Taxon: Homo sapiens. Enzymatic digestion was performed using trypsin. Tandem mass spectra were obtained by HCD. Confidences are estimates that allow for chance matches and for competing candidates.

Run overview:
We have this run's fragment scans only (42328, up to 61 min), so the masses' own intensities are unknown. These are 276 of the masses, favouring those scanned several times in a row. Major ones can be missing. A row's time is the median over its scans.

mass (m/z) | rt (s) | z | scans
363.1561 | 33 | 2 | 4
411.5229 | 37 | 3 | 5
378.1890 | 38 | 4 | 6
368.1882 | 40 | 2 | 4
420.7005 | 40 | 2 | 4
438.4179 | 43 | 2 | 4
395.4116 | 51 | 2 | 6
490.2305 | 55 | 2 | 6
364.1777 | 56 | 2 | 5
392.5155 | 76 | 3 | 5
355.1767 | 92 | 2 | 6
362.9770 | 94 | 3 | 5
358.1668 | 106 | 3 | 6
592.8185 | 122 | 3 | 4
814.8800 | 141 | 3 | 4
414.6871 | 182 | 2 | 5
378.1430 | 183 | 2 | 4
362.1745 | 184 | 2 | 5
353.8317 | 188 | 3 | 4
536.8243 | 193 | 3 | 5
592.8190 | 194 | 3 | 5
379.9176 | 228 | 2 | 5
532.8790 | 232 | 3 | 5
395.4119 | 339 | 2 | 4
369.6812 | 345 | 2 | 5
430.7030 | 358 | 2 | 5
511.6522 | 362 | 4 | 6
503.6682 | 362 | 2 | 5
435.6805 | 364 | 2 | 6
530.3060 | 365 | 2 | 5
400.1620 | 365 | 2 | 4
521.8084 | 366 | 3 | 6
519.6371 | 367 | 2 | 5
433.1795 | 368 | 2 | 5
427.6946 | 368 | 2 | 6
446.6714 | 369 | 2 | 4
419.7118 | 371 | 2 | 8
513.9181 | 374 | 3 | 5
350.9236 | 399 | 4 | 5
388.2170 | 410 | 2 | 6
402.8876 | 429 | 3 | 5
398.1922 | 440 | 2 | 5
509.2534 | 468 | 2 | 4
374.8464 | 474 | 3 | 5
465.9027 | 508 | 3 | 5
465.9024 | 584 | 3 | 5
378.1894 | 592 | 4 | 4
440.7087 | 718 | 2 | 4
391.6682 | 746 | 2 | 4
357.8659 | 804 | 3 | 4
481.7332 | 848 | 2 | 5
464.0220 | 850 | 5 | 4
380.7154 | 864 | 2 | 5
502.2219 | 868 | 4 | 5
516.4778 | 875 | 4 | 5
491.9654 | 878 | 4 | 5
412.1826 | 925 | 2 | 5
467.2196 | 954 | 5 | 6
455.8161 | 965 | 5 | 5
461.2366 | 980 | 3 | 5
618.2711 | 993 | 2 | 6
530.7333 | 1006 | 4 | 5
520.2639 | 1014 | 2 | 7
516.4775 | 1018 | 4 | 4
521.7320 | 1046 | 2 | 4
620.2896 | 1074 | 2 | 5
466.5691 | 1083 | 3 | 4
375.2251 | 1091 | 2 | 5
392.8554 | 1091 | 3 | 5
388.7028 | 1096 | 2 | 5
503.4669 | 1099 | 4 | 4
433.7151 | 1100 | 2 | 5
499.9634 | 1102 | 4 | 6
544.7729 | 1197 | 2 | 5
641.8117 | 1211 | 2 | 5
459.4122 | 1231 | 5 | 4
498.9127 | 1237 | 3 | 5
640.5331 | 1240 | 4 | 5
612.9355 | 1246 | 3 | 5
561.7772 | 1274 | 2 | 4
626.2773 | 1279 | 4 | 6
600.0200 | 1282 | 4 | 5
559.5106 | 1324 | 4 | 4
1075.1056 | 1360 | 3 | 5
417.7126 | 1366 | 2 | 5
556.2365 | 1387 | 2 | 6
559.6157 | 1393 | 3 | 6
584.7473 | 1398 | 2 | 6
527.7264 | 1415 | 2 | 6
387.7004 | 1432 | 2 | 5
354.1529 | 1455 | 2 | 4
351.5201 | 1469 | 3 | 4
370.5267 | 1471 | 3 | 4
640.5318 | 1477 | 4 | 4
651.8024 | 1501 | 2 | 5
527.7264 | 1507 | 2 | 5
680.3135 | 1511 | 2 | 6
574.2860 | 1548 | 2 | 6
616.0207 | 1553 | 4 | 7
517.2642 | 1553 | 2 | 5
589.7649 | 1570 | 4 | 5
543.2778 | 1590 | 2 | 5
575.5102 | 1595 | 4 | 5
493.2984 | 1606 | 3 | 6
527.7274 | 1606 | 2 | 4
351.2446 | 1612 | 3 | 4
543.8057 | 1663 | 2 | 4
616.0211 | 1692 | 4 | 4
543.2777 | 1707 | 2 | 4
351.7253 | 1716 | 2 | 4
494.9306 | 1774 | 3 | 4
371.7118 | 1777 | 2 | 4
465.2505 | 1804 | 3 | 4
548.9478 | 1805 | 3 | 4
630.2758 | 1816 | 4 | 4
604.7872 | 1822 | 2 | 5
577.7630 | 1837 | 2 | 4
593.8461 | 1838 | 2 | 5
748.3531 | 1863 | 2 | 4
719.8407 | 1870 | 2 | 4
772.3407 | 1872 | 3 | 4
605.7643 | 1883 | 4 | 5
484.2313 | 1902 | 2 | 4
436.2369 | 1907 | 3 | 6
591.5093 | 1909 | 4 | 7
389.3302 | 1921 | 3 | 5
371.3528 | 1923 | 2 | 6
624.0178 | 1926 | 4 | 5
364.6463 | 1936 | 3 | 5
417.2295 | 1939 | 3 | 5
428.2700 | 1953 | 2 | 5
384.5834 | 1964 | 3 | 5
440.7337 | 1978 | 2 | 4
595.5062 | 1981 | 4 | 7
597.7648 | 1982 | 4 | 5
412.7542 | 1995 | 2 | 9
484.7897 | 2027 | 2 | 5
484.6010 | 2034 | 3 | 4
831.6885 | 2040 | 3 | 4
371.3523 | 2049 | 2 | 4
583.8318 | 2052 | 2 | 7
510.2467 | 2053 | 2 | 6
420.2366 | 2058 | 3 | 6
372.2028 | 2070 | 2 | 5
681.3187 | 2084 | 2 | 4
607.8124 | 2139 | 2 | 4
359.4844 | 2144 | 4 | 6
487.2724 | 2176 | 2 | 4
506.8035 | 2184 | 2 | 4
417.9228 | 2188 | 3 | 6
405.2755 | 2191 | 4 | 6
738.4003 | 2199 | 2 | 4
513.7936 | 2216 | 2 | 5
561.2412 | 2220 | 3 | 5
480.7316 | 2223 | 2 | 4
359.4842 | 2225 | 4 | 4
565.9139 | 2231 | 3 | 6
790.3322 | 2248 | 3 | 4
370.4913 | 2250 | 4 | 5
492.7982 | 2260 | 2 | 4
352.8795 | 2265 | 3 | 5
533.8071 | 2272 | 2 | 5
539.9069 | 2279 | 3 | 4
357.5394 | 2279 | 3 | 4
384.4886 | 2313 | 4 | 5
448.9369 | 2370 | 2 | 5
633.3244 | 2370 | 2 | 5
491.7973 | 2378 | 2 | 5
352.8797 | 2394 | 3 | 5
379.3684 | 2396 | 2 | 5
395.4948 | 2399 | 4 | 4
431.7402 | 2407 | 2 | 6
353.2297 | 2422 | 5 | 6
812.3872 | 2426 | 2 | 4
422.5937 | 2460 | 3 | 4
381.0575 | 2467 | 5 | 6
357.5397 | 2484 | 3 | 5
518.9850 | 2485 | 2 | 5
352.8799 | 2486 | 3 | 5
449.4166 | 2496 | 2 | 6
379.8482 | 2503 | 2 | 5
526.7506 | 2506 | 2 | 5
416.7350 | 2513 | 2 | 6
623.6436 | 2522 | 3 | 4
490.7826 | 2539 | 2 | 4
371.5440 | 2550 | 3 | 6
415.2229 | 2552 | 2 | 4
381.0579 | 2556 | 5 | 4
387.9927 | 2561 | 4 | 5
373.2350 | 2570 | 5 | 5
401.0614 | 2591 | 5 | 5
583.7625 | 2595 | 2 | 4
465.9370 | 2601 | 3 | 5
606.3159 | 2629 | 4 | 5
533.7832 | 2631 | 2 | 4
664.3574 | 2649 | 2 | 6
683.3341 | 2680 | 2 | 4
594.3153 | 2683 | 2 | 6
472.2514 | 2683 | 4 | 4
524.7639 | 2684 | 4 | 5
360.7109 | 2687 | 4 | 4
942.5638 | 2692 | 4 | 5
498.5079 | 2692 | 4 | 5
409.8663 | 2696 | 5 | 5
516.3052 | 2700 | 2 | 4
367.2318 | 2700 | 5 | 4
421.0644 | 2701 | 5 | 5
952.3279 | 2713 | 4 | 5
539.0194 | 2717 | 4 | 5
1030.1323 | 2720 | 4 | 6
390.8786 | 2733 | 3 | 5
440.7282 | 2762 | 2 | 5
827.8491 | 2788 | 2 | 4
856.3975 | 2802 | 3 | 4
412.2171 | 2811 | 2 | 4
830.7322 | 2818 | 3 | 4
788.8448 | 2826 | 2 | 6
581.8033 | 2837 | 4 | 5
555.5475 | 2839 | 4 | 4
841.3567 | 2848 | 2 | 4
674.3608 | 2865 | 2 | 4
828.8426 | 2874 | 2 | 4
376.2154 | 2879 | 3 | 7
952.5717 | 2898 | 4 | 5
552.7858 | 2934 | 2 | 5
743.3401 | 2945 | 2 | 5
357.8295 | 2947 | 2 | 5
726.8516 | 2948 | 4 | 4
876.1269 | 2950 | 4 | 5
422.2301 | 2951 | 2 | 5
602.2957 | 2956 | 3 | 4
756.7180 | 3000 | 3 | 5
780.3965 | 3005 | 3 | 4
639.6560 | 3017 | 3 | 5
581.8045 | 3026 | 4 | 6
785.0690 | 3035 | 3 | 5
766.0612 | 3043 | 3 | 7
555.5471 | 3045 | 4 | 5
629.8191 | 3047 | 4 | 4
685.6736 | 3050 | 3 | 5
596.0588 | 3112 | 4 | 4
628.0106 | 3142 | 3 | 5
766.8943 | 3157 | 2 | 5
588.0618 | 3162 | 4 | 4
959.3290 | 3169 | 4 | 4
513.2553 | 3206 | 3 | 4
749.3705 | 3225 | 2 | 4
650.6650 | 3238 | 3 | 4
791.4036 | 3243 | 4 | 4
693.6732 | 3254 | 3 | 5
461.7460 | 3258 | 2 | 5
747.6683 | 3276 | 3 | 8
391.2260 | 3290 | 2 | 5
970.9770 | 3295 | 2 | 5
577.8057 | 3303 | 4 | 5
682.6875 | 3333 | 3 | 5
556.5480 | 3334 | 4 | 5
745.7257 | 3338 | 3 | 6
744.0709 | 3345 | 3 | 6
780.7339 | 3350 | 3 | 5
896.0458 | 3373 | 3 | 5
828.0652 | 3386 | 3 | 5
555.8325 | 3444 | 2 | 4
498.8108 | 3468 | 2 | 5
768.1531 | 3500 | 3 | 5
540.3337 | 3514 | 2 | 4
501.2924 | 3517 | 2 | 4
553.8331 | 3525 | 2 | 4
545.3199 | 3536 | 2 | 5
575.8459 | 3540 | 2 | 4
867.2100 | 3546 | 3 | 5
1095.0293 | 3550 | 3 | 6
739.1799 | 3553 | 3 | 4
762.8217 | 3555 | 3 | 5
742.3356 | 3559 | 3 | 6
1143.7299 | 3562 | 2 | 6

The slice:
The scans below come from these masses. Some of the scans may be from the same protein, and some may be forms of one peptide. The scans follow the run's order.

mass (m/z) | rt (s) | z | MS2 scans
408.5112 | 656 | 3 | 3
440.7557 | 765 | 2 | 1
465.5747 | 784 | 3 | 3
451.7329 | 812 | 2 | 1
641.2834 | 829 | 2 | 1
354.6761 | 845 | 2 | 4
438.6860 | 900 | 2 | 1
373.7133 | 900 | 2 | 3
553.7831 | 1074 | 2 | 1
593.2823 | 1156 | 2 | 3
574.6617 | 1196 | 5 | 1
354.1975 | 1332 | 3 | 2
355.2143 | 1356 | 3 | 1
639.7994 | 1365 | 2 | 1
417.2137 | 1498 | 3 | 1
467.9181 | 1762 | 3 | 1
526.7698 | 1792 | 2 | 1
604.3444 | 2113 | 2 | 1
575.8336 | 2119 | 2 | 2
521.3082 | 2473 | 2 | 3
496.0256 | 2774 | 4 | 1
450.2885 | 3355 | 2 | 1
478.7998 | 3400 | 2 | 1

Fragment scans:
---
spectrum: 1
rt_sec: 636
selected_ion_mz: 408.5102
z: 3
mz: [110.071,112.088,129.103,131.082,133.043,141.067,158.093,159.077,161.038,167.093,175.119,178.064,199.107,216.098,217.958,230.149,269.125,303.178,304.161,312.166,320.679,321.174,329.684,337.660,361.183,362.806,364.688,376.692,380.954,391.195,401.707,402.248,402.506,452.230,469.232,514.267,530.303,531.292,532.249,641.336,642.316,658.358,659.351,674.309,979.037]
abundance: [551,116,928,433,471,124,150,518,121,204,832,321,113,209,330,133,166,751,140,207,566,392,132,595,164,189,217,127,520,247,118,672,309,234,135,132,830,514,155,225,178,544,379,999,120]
First choice: C(cam)C(cam)TKPE(cam)SER
Posterior probability: 0.70
What each peak is: 112.088 (imm R-NH3); 133.043 (a(1)); 158.093 (y(1)-NH3); 175.119 (y(1)); 304.161 (y(2)); 337.660 (y(5)++); 391.195 (y(3)); 401.707 (y(6)++); 402.506 (precursor-H2O+++); 452.230 (y(7)++); 532.249 (y(8)++); 674.309 (y(5))

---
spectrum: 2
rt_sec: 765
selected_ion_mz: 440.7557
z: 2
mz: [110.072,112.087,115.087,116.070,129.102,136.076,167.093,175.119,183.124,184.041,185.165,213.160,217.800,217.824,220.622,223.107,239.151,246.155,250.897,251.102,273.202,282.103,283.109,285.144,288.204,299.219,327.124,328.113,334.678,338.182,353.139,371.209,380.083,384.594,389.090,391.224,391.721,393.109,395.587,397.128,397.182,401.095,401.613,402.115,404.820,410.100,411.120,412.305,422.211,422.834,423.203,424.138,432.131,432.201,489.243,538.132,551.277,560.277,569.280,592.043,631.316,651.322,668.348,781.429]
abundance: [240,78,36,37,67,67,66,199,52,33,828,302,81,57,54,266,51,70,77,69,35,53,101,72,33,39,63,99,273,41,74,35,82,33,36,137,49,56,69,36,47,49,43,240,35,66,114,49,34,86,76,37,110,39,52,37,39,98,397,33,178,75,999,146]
First choice: VIVEH(cam)AR
Posterior probability: 0.60
What each peak is: 110.072 (imm H); 112.087 (imm R-NH3); 175.119 (y(1)); 185.165 (a(2)); 213.160 (b(2)); 246.155 (y(2)); 285.144 (y(4)++); 334.678 (y(5)++); 391.224 (y(6)++); 569.280 (y(4)); 651.322 (y(5)-NH3); 668.348 (y(5)); 781.429 (y(6))

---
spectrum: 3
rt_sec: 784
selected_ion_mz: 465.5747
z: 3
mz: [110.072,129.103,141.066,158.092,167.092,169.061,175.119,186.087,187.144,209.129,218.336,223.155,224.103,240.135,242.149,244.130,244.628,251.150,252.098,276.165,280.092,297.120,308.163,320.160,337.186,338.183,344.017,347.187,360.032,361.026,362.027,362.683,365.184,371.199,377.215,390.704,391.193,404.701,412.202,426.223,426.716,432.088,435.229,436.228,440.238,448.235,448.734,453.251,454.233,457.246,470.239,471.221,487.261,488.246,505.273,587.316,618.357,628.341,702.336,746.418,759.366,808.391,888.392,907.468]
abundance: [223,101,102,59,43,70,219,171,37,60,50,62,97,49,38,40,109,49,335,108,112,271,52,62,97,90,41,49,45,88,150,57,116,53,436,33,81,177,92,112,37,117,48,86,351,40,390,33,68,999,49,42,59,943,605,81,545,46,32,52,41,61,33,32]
First choice: HIQKE(cam)DVPSER
Posterior probability: 0.35
Competing matches: HIQK(cam)EDVPSER, 0.15; HIQKED(cam)VPSER, 0.10; H(cam)IQKEDVPSER, 0.05
These differ only in where the modification sits.
What each peak is for the leading candidate: 110.072 (imm H); 158.092 (y(1)-NH3); 175.119 (y(1)); 223.155 (a(2)); 244.628 (y(4)++); 251.150 (b(2)); 338.183 (b(5)-H2O++); 347.187 (b(5)++); 391.193 (y(3)); 404.701 (b(6)++); 454.233 (b(7)++); 470.239 (y(4)-H2O); 471.221 (y(4)-NH3); 488.246 (y(4)); 587.316 (y(5)); 702.336 (y(6)); 808.391 (b(6)); 888.392 (y(7)); 907.468 (b(7))

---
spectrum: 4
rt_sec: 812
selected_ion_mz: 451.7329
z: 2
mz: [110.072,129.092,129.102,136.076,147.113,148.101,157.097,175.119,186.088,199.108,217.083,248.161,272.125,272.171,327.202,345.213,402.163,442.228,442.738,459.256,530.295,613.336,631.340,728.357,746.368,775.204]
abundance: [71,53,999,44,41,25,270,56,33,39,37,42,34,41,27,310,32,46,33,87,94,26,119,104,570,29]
First choice: GVDTANPTK
Posterior probability: 0.99
What each peak is: 129.102 (a(2)); 147.113 (y(1)); 157.097 (b(2)); 186.088 (internal AN); 199.108 (internal PT); 217.083 (internal DT); 248.161 (y(2)); 272.125 (b(3)); 327.202 (y(3)-H2O); 345.213 (y(3)); 402.163 (internal DTAN); 442.228 (y(4)-NH3); 459.256 (y(4)); 530.295 (y(5)); 613.336 (y(6)-H2O); 631.340 (y(6)); 728.357 (y(7)-H2O); 746.368 (y(7))

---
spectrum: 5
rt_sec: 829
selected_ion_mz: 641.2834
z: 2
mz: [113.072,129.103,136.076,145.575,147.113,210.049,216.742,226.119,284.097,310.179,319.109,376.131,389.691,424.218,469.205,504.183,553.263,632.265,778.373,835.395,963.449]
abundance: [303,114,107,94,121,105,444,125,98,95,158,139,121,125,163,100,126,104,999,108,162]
First choice: (cam)-M(ox)NGQPQENYK
Posterior probability: 0.75
What each peak is: 129.103 (y(1)-H2O); 136.076 (imm Y); 147.113 (y(1)); 226.119 (internal QP); 310.179 (y(2)); 319.109 (b(2)); 376.131 (b(3)); 389.691 (y(6)++); 424.218 (y(3)); 469.205 (internal PQEN); 504.183 (b(4)); 553.263 (y(4)); 632.265 (precursor-H2O++); 778.373 (y(6)); 963.449 (y(8))

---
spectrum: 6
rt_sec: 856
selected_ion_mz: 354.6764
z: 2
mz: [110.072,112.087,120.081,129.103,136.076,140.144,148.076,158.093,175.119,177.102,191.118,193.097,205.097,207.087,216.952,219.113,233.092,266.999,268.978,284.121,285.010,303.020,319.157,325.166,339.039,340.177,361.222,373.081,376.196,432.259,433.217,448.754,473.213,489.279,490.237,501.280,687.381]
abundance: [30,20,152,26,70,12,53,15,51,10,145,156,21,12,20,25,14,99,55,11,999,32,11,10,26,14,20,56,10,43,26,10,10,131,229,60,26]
First choice: AFGGSGGR
Posterior probability: 0.99
What each peak is: 112.087 (imm R-NH3); 120.081 (imm F); 158.093 (y(1)-NH3); 175.119 (y(1)); 191.118 (a(2)); 219.113 (b(2)); 319.157 (y(7)++); 376.196 (y(4)); 433.217 (y(5)); 473.213 (y(6)-NH3); 490.237 (y(6))

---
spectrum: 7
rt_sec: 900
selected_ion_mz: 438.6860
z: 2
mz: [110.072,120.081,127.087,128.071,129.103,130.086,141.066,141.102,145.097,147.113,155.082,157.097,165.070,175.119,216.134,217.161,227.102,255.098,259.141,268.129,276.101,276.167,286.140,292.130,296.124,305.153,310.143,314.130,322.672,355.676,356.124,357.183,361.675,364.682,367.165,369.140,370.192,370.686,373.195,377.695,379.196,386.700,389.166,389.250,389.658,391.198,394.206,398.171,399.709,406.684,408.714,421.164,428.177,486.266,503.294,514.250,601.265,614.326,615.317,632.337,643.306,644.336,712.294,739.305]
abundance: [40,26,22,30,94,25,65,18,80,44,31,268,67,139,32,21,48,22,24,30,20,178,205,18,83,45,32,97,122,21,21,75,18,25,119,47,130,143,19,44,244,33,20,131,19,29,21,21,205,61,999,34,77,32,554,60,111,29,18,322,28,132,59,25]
First choice: M(ox)QSFGM(diox)K
Posterior probability: 0.40
What each peak is: 120.081 (imm F); 129.103 (y(1)-H2O); 130.086 (y(1)-NH3); 147.113 (y(1)); 276.101 (b(2)); 292.130 (y(5)-H2O++); 310.143 (y(2)); 367.165 (y(3)); 406.684 (precursor-CH4SO++); 601.265 (y(5)); 712.294 (y(6)-NH3)

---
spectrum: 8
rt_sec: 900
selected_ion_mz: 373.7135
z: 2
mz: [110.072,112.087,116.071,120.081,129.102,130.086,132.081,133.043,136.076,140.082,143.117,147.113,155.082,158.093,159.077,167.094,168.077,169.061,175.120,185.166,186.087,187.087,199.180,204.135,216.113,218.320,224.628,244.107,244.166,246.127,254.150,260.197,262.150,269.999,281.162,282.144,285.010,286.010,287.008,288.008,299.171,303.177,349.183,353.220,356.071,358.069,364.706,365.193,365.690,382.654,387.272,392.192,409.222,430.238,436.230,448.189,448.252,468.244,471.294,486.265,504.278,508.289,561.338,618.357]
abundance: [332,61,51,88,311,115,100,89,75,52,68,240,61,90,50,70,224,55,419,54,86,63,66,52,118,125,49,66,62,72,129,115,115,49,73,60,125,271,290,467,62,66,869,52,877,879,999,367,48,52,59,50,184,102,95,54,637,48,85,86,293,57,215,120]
First choice: QGLVSSR
Posterior probability: 0.99
What each peak is: 112.087 (imm R-NH3); 158.093 (a(2)); 168.077 (b(2)-H2O); 169.061 (b(2)-NH3); 175.120 (y(1)); 186.087 (b(2)); 216.113 (y(4)-NH3++); 224.628 (y(4)++); 262.150 (y(2)); 281.162 (b(3)-H2O); 282.144 (b(3)-NH3); 299.171 (b(3)); 349.183 (y(3)); 364.706 (precursor-H2O++); 365.193 (precursor-NH3++); 430.238 (y(4)-H2O); 448.252 (y(4)); 468.244 (b(5)-NH3); 561.338 (y(5)); 618.357 (y(6))

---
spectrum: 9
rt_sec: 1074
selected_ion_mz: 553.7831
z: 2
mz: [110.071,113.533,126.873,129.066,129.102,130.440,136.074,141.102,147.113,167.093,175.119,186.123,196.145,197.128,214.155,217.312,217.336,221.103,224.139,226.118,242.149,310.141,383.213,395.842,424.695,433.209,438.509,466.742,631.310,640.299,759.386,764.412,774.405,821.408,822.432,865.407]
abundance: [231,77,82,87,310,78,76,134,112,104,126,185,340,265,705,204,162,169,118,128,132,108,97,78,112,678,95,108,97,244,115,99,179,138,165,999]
First choice: QIPQATASM(diox)K
Posterior probability: 0.40
What each peak is: 129.102 (y(1)-H2O); 147.113 (y(1)); 214.155 (a(2)); 224.139 (b(2)-H2O); 226.118 (internal PQ); 242.149 (b(2)); 310.141 (y(2)); 424.695 (y(8)-NH3++); 433.209 (y(8)++); 640.299 (y(6)); 865.407 (y(8))

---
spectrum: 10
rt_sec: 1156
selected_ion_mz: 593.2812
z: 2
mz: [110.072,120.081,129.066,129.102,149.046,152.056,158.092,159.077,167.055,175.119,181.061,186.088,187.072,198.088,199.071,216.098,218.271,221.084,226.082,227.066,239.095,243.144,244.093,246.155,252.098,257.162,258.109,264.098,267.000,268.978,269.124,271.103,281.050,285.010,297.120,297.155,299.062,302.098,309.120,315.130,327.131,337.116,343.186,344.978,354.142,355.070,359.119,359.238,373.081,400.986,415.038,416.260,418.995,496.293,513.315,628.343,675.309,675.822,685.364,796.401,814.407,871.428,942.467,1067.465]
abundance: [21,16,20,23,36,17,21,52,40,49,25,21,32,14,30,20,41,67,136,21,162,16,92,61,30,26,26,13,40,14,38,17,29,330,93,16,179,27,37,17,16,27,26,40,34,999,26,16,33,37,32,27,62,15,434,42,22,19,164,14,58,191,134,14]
First choice: ENAGED(cam)PGLAR
Posterior probability: 0.70
Competing matches: ENAGE(cam)DPGLAR, 0.05
These differ only in where the modification sits.
What each peak is for the leading candidate: 158.092 (y(1)-NH3); 175.119 (y(1)); 216.098 (a(2)); 226.082 (b(2)-H2O); 227.066 (b(2)-NH3); 244.093 (b(2)); 246.155 (y(2)); 257.162 (y(5)++); 258.109 (internal AGE); 297.120 (b(3)-H2O); 315.130 (b(3)); 327.131 (internal D(cam)PG); 343.186 (y(6)++); 354.142 (b(4)-H2O); 359.119 (internal GED(cam)); 359.238 (y(3)); 416.260 (y(4)); 496.293 (y(5)-NH3); 513.315 (y(5)); 685.364 (y(6)); 796.401 (y(7)-H2O); 814.407 (y(7)); 871.428 (y(8)); 942.467 (y(9))

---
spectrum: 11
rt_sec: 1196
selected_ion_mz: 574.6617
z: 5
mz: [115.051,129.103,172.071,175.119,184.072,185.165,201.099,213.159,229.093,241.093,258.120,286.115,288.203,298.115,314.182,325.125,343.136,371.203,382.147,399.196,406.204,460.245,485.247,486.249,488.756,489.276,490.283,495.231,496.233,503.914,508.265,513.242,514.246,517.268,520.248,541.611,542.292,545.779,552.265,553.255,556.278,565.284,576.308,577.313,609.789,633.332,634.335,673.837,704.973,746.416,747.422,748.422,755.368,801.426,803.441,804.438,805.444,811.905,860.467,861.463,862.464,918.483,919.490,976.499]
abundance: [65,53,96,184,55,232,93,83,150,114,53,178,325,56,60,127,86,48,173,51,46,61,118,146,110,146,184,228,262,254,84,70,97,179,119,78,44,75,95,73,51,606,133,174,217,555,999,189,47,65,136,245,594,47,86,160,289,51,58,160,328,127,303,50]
First choice: TTC(cam)SRQ(deam)FTSSSSMKGSC(cam)GIGGGIGGGSSR with an M+1 precursor
Posterior probability: 0.35
Competing matches: TTC(cam)SRQFTSSSSMKGSC(cam)GIGGGIGGGSSR with an M+2 precursor, 0.15
Either deamidation, or the instrument picked a heavier isotope.
What each peak is for the leading candidate: 175.119 (y(1)); 406.204 (y(4)); 513.242 (y(17)+++); 520.248 (y(6)); 633.332 (y(7)); 634.335 (y(7) iso1)

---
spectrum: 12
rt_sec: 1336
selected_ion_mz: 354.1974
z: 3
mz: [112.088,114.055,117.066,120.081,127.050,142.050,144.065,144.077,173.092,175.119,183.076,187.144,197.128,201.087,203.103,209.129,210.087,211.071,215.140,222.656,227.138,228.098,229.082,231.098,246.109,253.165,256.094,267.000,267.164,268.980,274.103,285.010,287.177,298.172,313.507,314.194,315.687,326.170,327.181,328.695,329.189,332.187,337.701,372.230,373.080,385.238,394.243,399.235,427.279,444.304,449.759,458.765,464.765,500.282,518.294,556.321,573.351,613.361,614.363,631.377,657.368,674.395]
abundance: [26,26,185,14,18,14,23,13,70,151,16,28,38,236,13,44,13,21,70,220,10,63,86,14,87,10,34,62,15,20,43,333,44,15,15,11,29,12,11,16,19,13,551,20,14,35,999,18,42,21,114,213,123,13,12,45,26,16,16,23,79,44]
First choice: TRETERLR
Posterior probability: 0.70
What each peak is: 112.088 (imm R-NH3); 175.119 (y(1)); 222.656 (y(3)++); 287.177 (y(4)++); 328.695 (y(5)-H2O++); 329.189 (y(5)-NH3++); 337.701 (y(5)++); 399.235 (internal ERL); 427.279 (y(3)-NH3); 444.304 (y(3)); 500.282 (internal TERL); 556.321 (y(4)-NH3); 573.351 (y(4)); 657.368 (y(5)-NH3); 674.395 (y(5))

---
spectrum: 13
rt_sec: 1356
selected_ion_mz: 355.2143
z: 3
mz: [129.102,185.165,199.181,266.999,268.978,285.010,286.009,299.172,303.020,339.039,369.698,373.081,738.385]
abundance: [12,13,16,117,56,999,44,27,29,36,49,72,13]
First choice: IIVPH(cam)NVSK
Posterior probability: 0.35
What each peak is: 129.102 (y(1)-H2O); 199.181 (a(2)); 369.698 (y(6)++); 738.385 (y(6))

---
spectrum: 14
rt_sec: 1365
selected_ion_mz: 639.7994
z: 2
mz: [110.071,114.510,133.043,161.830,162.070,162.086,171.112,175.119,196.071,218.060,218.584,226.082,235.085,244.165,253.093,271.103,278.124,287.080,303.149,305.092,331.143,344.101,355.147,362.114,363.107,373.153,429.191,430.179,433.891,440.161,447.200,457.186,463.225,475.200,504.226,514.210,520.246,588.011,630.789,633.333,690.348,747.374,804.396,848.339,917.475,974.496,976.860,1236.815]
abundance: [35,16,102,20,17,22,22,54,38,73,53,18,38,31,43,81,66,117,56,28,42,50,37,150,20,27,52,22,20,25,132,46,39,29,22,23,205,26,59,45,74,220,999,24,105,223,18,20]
First choice: GSC(cam)GIGGGIGGGSSR
Posterior probability: 0.99
What each peak is: 133.043 (imm C(cam)); 171.112 (internal GI); 175.119 (y(1)); 218.060 (internal C(cam)G); 287.080 (b(3)-H2O); 305.092 (b(3)); 331.143 (internal C(cam)GI); 344.101 (b(4)-H2O); 362.114 (b(4)); 447.200 (a(5)); 457.186 (b(5)-H2O); 463.225 (y(5)); 475.200 (b(5)); 514.210 (b(6)-H2O); 520.246 (y(6)); 630.789 (precursor-H2O++); 633.333 (y(7)); 690.348 (y(8)); 747.374 (y(9)); 804.396 (y(10)); 917.475 (y(11)); 974.496 (y(12))

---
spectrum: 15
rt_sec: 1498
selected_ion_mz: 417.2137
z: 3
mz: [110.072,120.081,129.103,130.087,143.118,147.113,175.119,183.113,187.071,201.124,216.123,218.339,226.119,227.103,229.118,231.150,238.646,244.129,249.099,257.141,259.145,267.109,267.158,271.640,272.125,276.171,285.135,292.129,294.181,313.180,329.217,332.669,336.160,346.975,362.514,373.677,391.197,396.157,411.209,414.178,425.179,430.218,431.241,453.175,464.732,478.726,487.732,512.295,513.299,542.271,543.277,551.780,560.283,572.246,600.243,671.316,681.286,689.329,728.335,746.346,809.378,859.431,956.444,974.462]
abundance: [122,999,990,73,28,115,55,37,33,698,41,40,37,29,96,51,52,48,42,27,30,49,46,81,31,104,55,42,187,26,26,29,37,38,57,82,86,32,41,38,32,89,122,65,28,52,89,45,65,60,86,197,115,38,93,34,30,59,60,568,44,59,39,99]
First choice: FKDLGEEHFK
Posterior probability: 0.99
What each peak is: 110.072 (imm H); 120.081 (imm F); 129.103 (y(1)-H2O); 130.087 (y(1)-NH3); 147.113 (y(1)); 187.071 (internal GE); 201.124 (internal DL-CO); 216.123 (y(3)++); 229.118 (internal DL); 244.129 (b(4)-NH3++); 249.099 (internal EH-H2O); 257.141 (internal HF-CO); 259.145 (b(2)-NH3); 267.109 (internal EH); 271.640 (y(4)-H2O++); 276.171 (b(2)); 285.135 (internal HF); 294.181 (y(2)); 336.160 (y(5)-H2O++); 373.677 (y(6)++); 391.197 (b(3)); 411.209 (precursor-H2O+++); 414.178 (internal EHF); 430.218 (y(7)++); 431.241 (y(3)); 453.175 (internal GEEH); 478.726 (b(8)++); 487.732 (y(8)++); 542.271 (y(4)-H2O); 551.780 (y(9)++); 560.283 (y(4)); 671.316 (y(5)-H2O); 689.329 (y(5)); 728.335 (y(6)-H2O); 746.346 (y(6)); 859.431 (y(7)); 956.444 (b(8)); 974.462 (y(8))

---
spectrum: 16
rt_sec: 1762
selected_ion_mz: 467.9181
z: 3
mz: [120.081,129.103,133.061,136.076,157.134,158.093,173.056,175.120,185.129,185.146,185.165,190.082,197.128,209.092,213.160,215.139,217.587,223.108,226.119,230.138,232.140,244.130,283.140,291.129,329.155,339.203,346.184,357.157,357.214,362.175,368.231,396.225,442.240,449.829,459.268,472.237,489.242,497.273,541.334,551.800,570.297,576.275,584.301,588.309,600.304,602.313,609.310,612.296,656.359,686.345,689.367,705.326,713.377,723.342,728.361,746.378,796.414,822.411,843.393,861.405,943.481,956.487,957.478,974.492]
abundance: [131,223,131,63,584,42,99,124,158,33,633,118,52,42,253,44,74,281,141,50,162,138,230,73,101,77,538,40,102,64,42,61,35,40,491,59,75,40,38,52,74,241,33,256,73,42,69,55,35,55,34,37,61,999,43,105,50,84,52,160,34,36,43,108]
First choice: ALDKLDGTEINGR
Posterior probability: 0.99
What each peak is: 157.134 (a(2)); 158.093 (y(1)-NH3); 173.056 (internal DG); 175.120 (y(1)); 185.129 (b(2)); 230.138 (y(4)++); 232.140 (y(2)); 244.130 (internal DK); 329.155 (y(3)-NH3); 346.184 (y(3)); 357.214 (internal LDK); 442.240 (y(4)-NH3); 459.268 (y(4)); 472.237 (b(9)++); 541.334 (b(5)); 551.800 (y(10)++); 570.297 (y(5)-H2O); 588.309 (y(5)); 600.304 (y(11)-H2O++); 609.310 (y(11)++); 656.359 (b(6)); 713.377 (b(7)); 746.378 (y(7)); 796.414 (b(8)-H2O); 843.393 (y(8)-H2O); 861.405 (y(8)); 943.481 (b(9)); 956.487 (y(9)-H2O); 974.492 (y(9))

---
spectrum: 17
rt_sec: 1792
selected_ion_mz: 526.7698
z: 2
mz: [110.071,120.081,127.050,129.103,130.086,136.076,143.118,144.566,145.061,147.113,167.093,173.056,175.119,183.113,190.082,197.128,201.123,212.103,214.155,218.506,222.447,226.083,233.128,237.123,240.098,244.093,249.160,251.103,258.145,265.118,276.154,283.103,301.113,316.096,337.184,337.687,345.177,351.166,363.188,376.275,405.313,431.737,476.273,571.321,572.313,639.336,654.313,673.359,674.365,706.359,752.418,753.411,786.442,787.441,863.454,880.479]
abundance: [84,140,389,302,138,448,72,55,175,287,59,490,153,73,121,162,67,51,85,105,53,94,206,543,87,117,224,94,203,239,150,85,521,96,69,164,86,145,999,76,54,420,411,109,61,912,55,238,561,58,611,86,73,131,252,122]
First choice: GDQLYISEK
Posterior probability: 0.99
What each peak is: 129.103 (y(1)-H2O); 130.086 (y(1)-NH3); 136.076 (imm Y); 145.061 (a(2)); 147.113 (y(1)); 173.056 (b(2)); 183.113 (internal IS-H2O); 201.123 (internal IS); 244.093 (internal DQ); 258.145 (y(2)-H2O); 276.154 (y(2)); 283.103 (b(3)-H2O); 301.113 (b(3)); 345.177 (y(3)-H2O); 363.188 (y(3)); 431.737 (y(7)-H2O++); 476.273 (y(4)); 639.336 (y(5)); 752.418 (y(6)); 863.454 (y(7)-NH3); 880.479 (y(7))

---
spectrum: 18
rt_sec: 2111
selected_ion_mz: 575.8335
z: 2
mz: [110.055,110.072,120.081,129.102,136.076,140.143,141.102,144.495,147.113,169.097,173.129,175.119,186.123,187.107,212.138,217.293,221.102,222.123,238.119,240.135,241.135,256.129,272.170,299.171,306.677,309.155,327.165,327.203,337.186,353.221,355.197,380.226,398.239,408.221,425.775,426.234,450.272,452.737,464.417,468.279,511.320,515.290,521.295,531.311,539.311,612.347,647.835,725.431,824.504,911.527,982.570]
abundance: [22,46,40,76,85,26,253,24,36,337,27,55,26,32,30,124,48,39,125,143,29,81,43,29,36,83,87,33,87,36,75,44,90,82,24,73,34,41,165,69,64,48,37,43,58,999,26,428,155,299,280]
First choice: APASVLPAATPR
Posterior probability: 0.99
What each peak is: 141.102 (a(2)); 169.097 (b(2)); 175.119 (y(1)); 187.107 (internal SV); 212.138 (a(3)); 222.123 (b(3)-H2O); 238.119 (internal PAS-H2O); 240.135 (b(3)); 256.129 (internal PAS); 272.170 (y(2)); 299.171 (a(4)); 306.677 (y(6)++); 309.155 (b(4)-H2O); 327.165 (b(4)); 353.221 (internal LPAA); 355.197 (internal PASV); 398.239 (a(5)); 408.221 (b(5)-H2O); 426.234 (b(5)); 468.279 (internal PASVL); 511.320 (a(6)); 515.290 (y(5)); 531.311 (y(11)-H2O++); 539.311 (b(6)); 612.347 (y(6)); 725.431 (y(7)); 824.504 (y(8)); 911.527 (y(9)); 982.570 (y(10))

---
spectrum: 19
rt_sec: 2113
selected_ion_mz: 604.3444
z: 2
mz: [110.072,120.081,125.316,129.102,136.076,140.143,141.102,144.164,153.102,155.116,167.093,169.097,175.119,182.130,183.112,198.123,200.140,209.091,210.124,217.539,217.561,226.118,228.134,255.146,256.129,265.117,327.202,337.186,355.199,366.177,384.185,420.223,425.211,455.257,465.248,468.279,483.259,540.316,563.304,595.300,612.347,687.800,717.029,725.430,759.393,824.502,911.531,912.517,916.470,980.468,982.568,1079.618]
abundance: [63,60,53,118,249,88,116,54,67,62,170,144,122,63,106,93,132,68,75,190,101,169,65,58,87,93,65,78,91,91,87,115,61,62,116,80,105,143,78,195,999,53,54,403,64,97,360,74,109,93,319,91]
Relative to scan 18, this peptide measures about 57.02 Da heavier. The peaks in common include that scan's y(1), y(6), y(7), y(8), y(9) and y(10). Moved by the same mass: scan 18's b(2) to 226.118, b(4) to 384.185, b(5) to 483.259.
First choice: (cam)-APASVLPAATPR
Posterior probability: 0.85
What each peak is: 141.102 (internal PA-CO); 169.097 (internal PA); 175.119 (y(1)); 198.123 (a(2)); 226.118 (b(2)); 255.146 (y(2)-NH3); 256.129 (internal PAS); 355.199 (internal PASV); 366.177 (b(4)-H2O); 384.185 (b(4)); 465.248 (b(5)-H2O); 468.279 (internal PASVL); 483.259 (b(5)); 540.316 (y(11)++); 612.347 (y(6)); 725.430 (y(7)); 824.502 (y(8)); 911.531 (y(9)); 982.568 (y(10)); 1079.618 (y(11))

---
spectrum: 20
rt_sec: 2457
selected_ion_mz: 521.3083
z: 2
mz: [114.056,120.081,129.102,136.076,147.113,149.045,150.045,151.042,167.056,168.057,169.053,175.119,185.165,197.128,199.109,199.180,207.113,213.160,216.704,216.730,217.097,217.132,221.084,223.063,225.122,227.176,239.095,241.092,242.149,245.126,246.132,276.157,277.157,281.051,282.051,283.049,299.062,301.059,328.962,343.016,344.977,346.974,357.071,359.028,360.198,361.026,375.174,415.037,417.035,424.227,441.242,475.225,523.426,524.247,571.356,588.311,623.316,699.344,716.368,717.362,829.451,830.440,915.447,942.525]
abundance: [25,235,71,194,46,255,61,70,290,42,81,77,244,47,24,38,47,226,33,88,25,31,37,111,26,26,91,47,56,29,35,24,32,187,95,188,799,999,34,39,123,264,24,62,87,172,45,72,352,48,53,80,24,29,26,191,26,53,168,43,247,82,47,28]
First choice: IVLQIDNAR
Posterior probability: 0.75
Competing matches: VILQIDNAR, 0.05; VLLQIDNAR, 0.05
What each peak is for the leading candidate: 175.119 (y(1)); 185.165 (a(2)); 213.160 (b(2)); 360.198 (y(3)); 475.225 (y(4)); 588.311 (y(5)); 699.344 (y(6)-NH3); 716.368 (y(6)); 829.451 (y(7))

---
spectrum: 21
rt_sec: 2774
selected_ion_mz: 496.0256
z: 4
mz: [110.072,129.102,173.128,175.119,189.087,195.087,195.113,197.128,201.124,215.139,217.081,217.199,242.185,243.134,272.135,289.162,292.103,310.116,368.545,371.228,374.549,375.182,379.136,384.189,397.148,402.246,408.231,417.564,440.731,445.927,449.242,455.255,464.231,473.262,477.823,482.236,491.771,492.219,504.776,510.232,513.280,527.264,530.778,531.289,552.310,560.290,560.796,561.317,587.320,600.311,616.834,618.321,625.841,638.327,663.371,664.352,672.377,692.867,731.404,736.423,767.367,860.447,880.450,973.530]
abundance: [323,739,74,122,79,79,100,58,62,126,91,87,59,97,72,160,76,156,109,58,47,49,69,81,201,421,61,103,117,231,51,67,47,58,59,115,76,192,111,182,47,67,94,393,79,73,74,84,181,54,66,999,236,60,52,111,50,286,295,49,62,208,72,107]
First choice: HGDSLKEIKIEISELNR
Posterior probability: 0.99
What each peak is: 110.072 (imm H); 173.128 (internal SL-CO); 175.119 (y(1)); 189.087 (internal SE-CO); 195.087 (b(2)); 201.124 (internal SL); 215.139 (internal EI-CO); 217.081 (internal SE); 242.185 (internal LK); 243.134 (internal EI); 272.135 (y(2)-NH3); 289.162 (y(2)); 292.103 (b(3)-H2O); 310.116 (b(3)); 371.228 (internal LKE); 374.549 (b(10)+++); 375.182 (b(7)-H2O++); 379.136 (b(4)-H2O); 384.189 (b(7)++); 397.148 (b(4)); 402.246 (y(3)); 417.564 (b(11)+++); 440.731 (b(8)++); 455.255 (b(12)+++); 482.236 (a(5)); 491.771 (precursor-NH3++++); 492.219 (b(5)-H2O); 504.776 (b(9)++); 510.232 (b(5)); 513.280 (y(4)-H2O); 531.289 (y(4)); 552.310 (b(10)-H2O++); 561.317 (b(10)++); 600.311 (y(5)-H2O); 616.834 (b(11)-H2O++); 618.321 (y(5)); 625.841 (b(11)++); 638.327 (b(6)); 663.371 (y(11)-H2O++); 672.377 (y(11)++); 731.404 (y(6)); 736.423 (y(12)++); 767.367 (b(7)); 860.447 (y(7)); 880.450 (b(8)); 973.530 (y(8))

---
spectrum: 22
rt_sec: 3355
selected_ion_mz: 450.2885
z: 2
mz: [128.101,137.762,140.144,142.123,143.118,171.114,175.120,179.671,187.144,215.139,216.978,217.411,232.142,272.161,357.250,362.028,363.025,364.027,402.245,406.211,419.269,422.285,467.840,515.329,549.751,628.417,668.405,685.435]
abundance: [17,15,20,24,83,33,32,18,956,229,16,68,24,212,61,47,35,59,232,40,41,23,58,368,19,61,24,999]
First choice: TLGILGLGR
Posterior probability: 0.95
What each peak is: 143.118 (internal LG-CO); 171.114 (internal LG); 175.120 (y(1)); 187.144 (a(2)); 215.139 (b(2)); 232.142 (y(2)); 272.161 (b(3)); 402.245 (y(4)); 515.329 (y(5)); 628.417 (y(6)); 668.405 (y(7)-NH3); 685.435 (y(7))

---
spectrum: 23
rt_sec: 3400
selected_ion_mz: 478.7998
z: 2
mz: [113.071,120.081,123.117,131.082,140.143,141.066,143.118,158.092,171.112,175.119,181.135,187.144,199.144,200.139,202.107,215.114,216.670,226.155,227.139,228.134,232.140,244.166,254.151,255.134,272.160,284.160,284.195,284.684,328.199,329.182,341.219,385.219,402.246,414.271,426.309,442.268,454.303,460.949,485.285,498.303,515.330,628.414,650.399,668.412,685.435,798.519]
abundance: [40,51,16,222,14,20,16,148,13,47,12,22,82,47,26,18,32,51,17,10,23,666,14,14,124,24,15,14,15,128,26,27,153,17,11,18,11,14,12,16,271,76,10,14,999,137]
Relative to scan 22, this peptide measures about 57.02 Da heavier. Shared peaks include that scan's y(1), y(2), y(4), y(5), y(6) and y(7). Shifted by that mass: that scan's b(2) to 272.160, b(3) to 329.182.
First choice: (cam)-TLGILGLGR
Posterior probability: 0.85
What each peak is: 131.082 (a(1)); 143.118 (internal LG-CO); 158.092 (y(1)-NH3); 171.112 (internal LG); 175.119 (y(1)); 215.114 (y(2)-NH3); 228.134 (internal GLG); 232.140 (y(2)); 244.166 (a(2)); 254.151 (b(2)-H2O); 272.160 (b(2)); 284.195 (internal LGI); 328.199 (y(3)-NH3); 329.182 (b(3)); 341.219 (internal GILG); 385.219 (y(4)-NH3); 402.246 (y(4)); 414.271 (a(4)); 442.268 (b(4)); 498.303 (y(5)-NH3); 515.330 (y(5)); 628.414 (y(6)); 668.412 (y(7)-NH3); 685.435 (y(7)); 798.519 (y(8))

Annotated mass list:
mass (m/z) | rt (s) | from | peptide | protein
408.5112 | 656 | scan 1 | C(cam)C(cam)TKPE(cam)SER (uncertain) | ALB of Bos taurus, a contaminant, if the peptide is right
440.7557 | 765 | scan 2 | VIVEH(cam)AR (uncertain) | SRSF6 (or a close relative), if the peptide is right
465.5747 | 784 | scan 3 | HIQKE(cam)DVPSER (only a guess) | CSN1S1 of Bos taurus, a contaminant, if the peptide is right
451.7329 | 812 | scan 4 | GVDTANPTK | -
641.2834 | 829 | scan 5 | (cam)-M(ox)NGQPQENYK (uncertain) | -
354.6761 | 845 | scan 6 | AFGGSGGR | KRT2 (or a close relative), a contaminant
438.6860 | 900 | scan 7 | M(ox)QSFGM(diox)K (only a guess) | PHGDH, if the peptide is right
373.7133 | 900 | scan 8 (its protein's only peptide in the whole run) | QGLVSSR | NMNAT2 (rests on one peptide)
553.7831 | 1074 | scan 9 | QIPQATASM(diox)K (only a guess) | PHGDH, if the peptide is right
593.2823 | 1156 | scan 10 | ENAGED(cam)PGLAR (uncertain) | DCD, a contaminant, if the peptide is right
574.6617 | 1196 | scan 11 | TTC(cam)SRQ(deam)FTSSSSMKGSC(cam)GIGGGIGGGSSR with an M+1 precursor (only a guess) | KRT14 (or a close relative), a contaminant, if the peptide is right
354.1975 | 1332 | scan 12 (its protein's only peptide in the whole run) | TRETERLR (uncertain) | KHNYN, if the peptide is right (rests on one peptide)
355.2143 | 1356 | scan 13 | IIVPH(cam)NVSK (only a guess) | EDC3, if the peptide is right
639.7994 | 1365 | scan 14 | GSC(cam)GIGGGIGGGSSR | KRT14 (or a close relative), a contaminant
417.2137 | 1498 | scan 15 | FKDLGEEHFK | ALB of Bos taurus, a contaminant
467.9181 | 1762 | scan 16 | ALDKLDGTEINGR | SRSF6
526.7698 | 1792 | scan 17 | GDQLYISEK | PLEKHO1
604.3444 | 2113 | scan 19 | (cam)-APASVLPAATPR | PRKAR2A
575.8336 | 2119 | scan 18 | APASVLPAATPR | PRKAR2A
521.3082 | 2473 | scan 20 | IVLQIDNAR (uncertain) | -
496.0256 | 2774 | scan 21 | HGDSLKEIKIEISELNR | KRT2 (or a close relative), a contaminant
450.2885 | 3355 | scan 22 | TLGILGLGR | PHGDH (or a close relative)
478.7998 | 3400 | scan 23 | (cam)-TLGILGLGR | PHGDH (or a close relative)

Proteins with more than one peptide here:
- Scans 6 and 21: 2 peptides of Keratin, type II cytoskeletal 2 epidermal (KRT2, P35908), a common contaminant. These scans cover residues 385-401 and 517-524 of its 639 residues.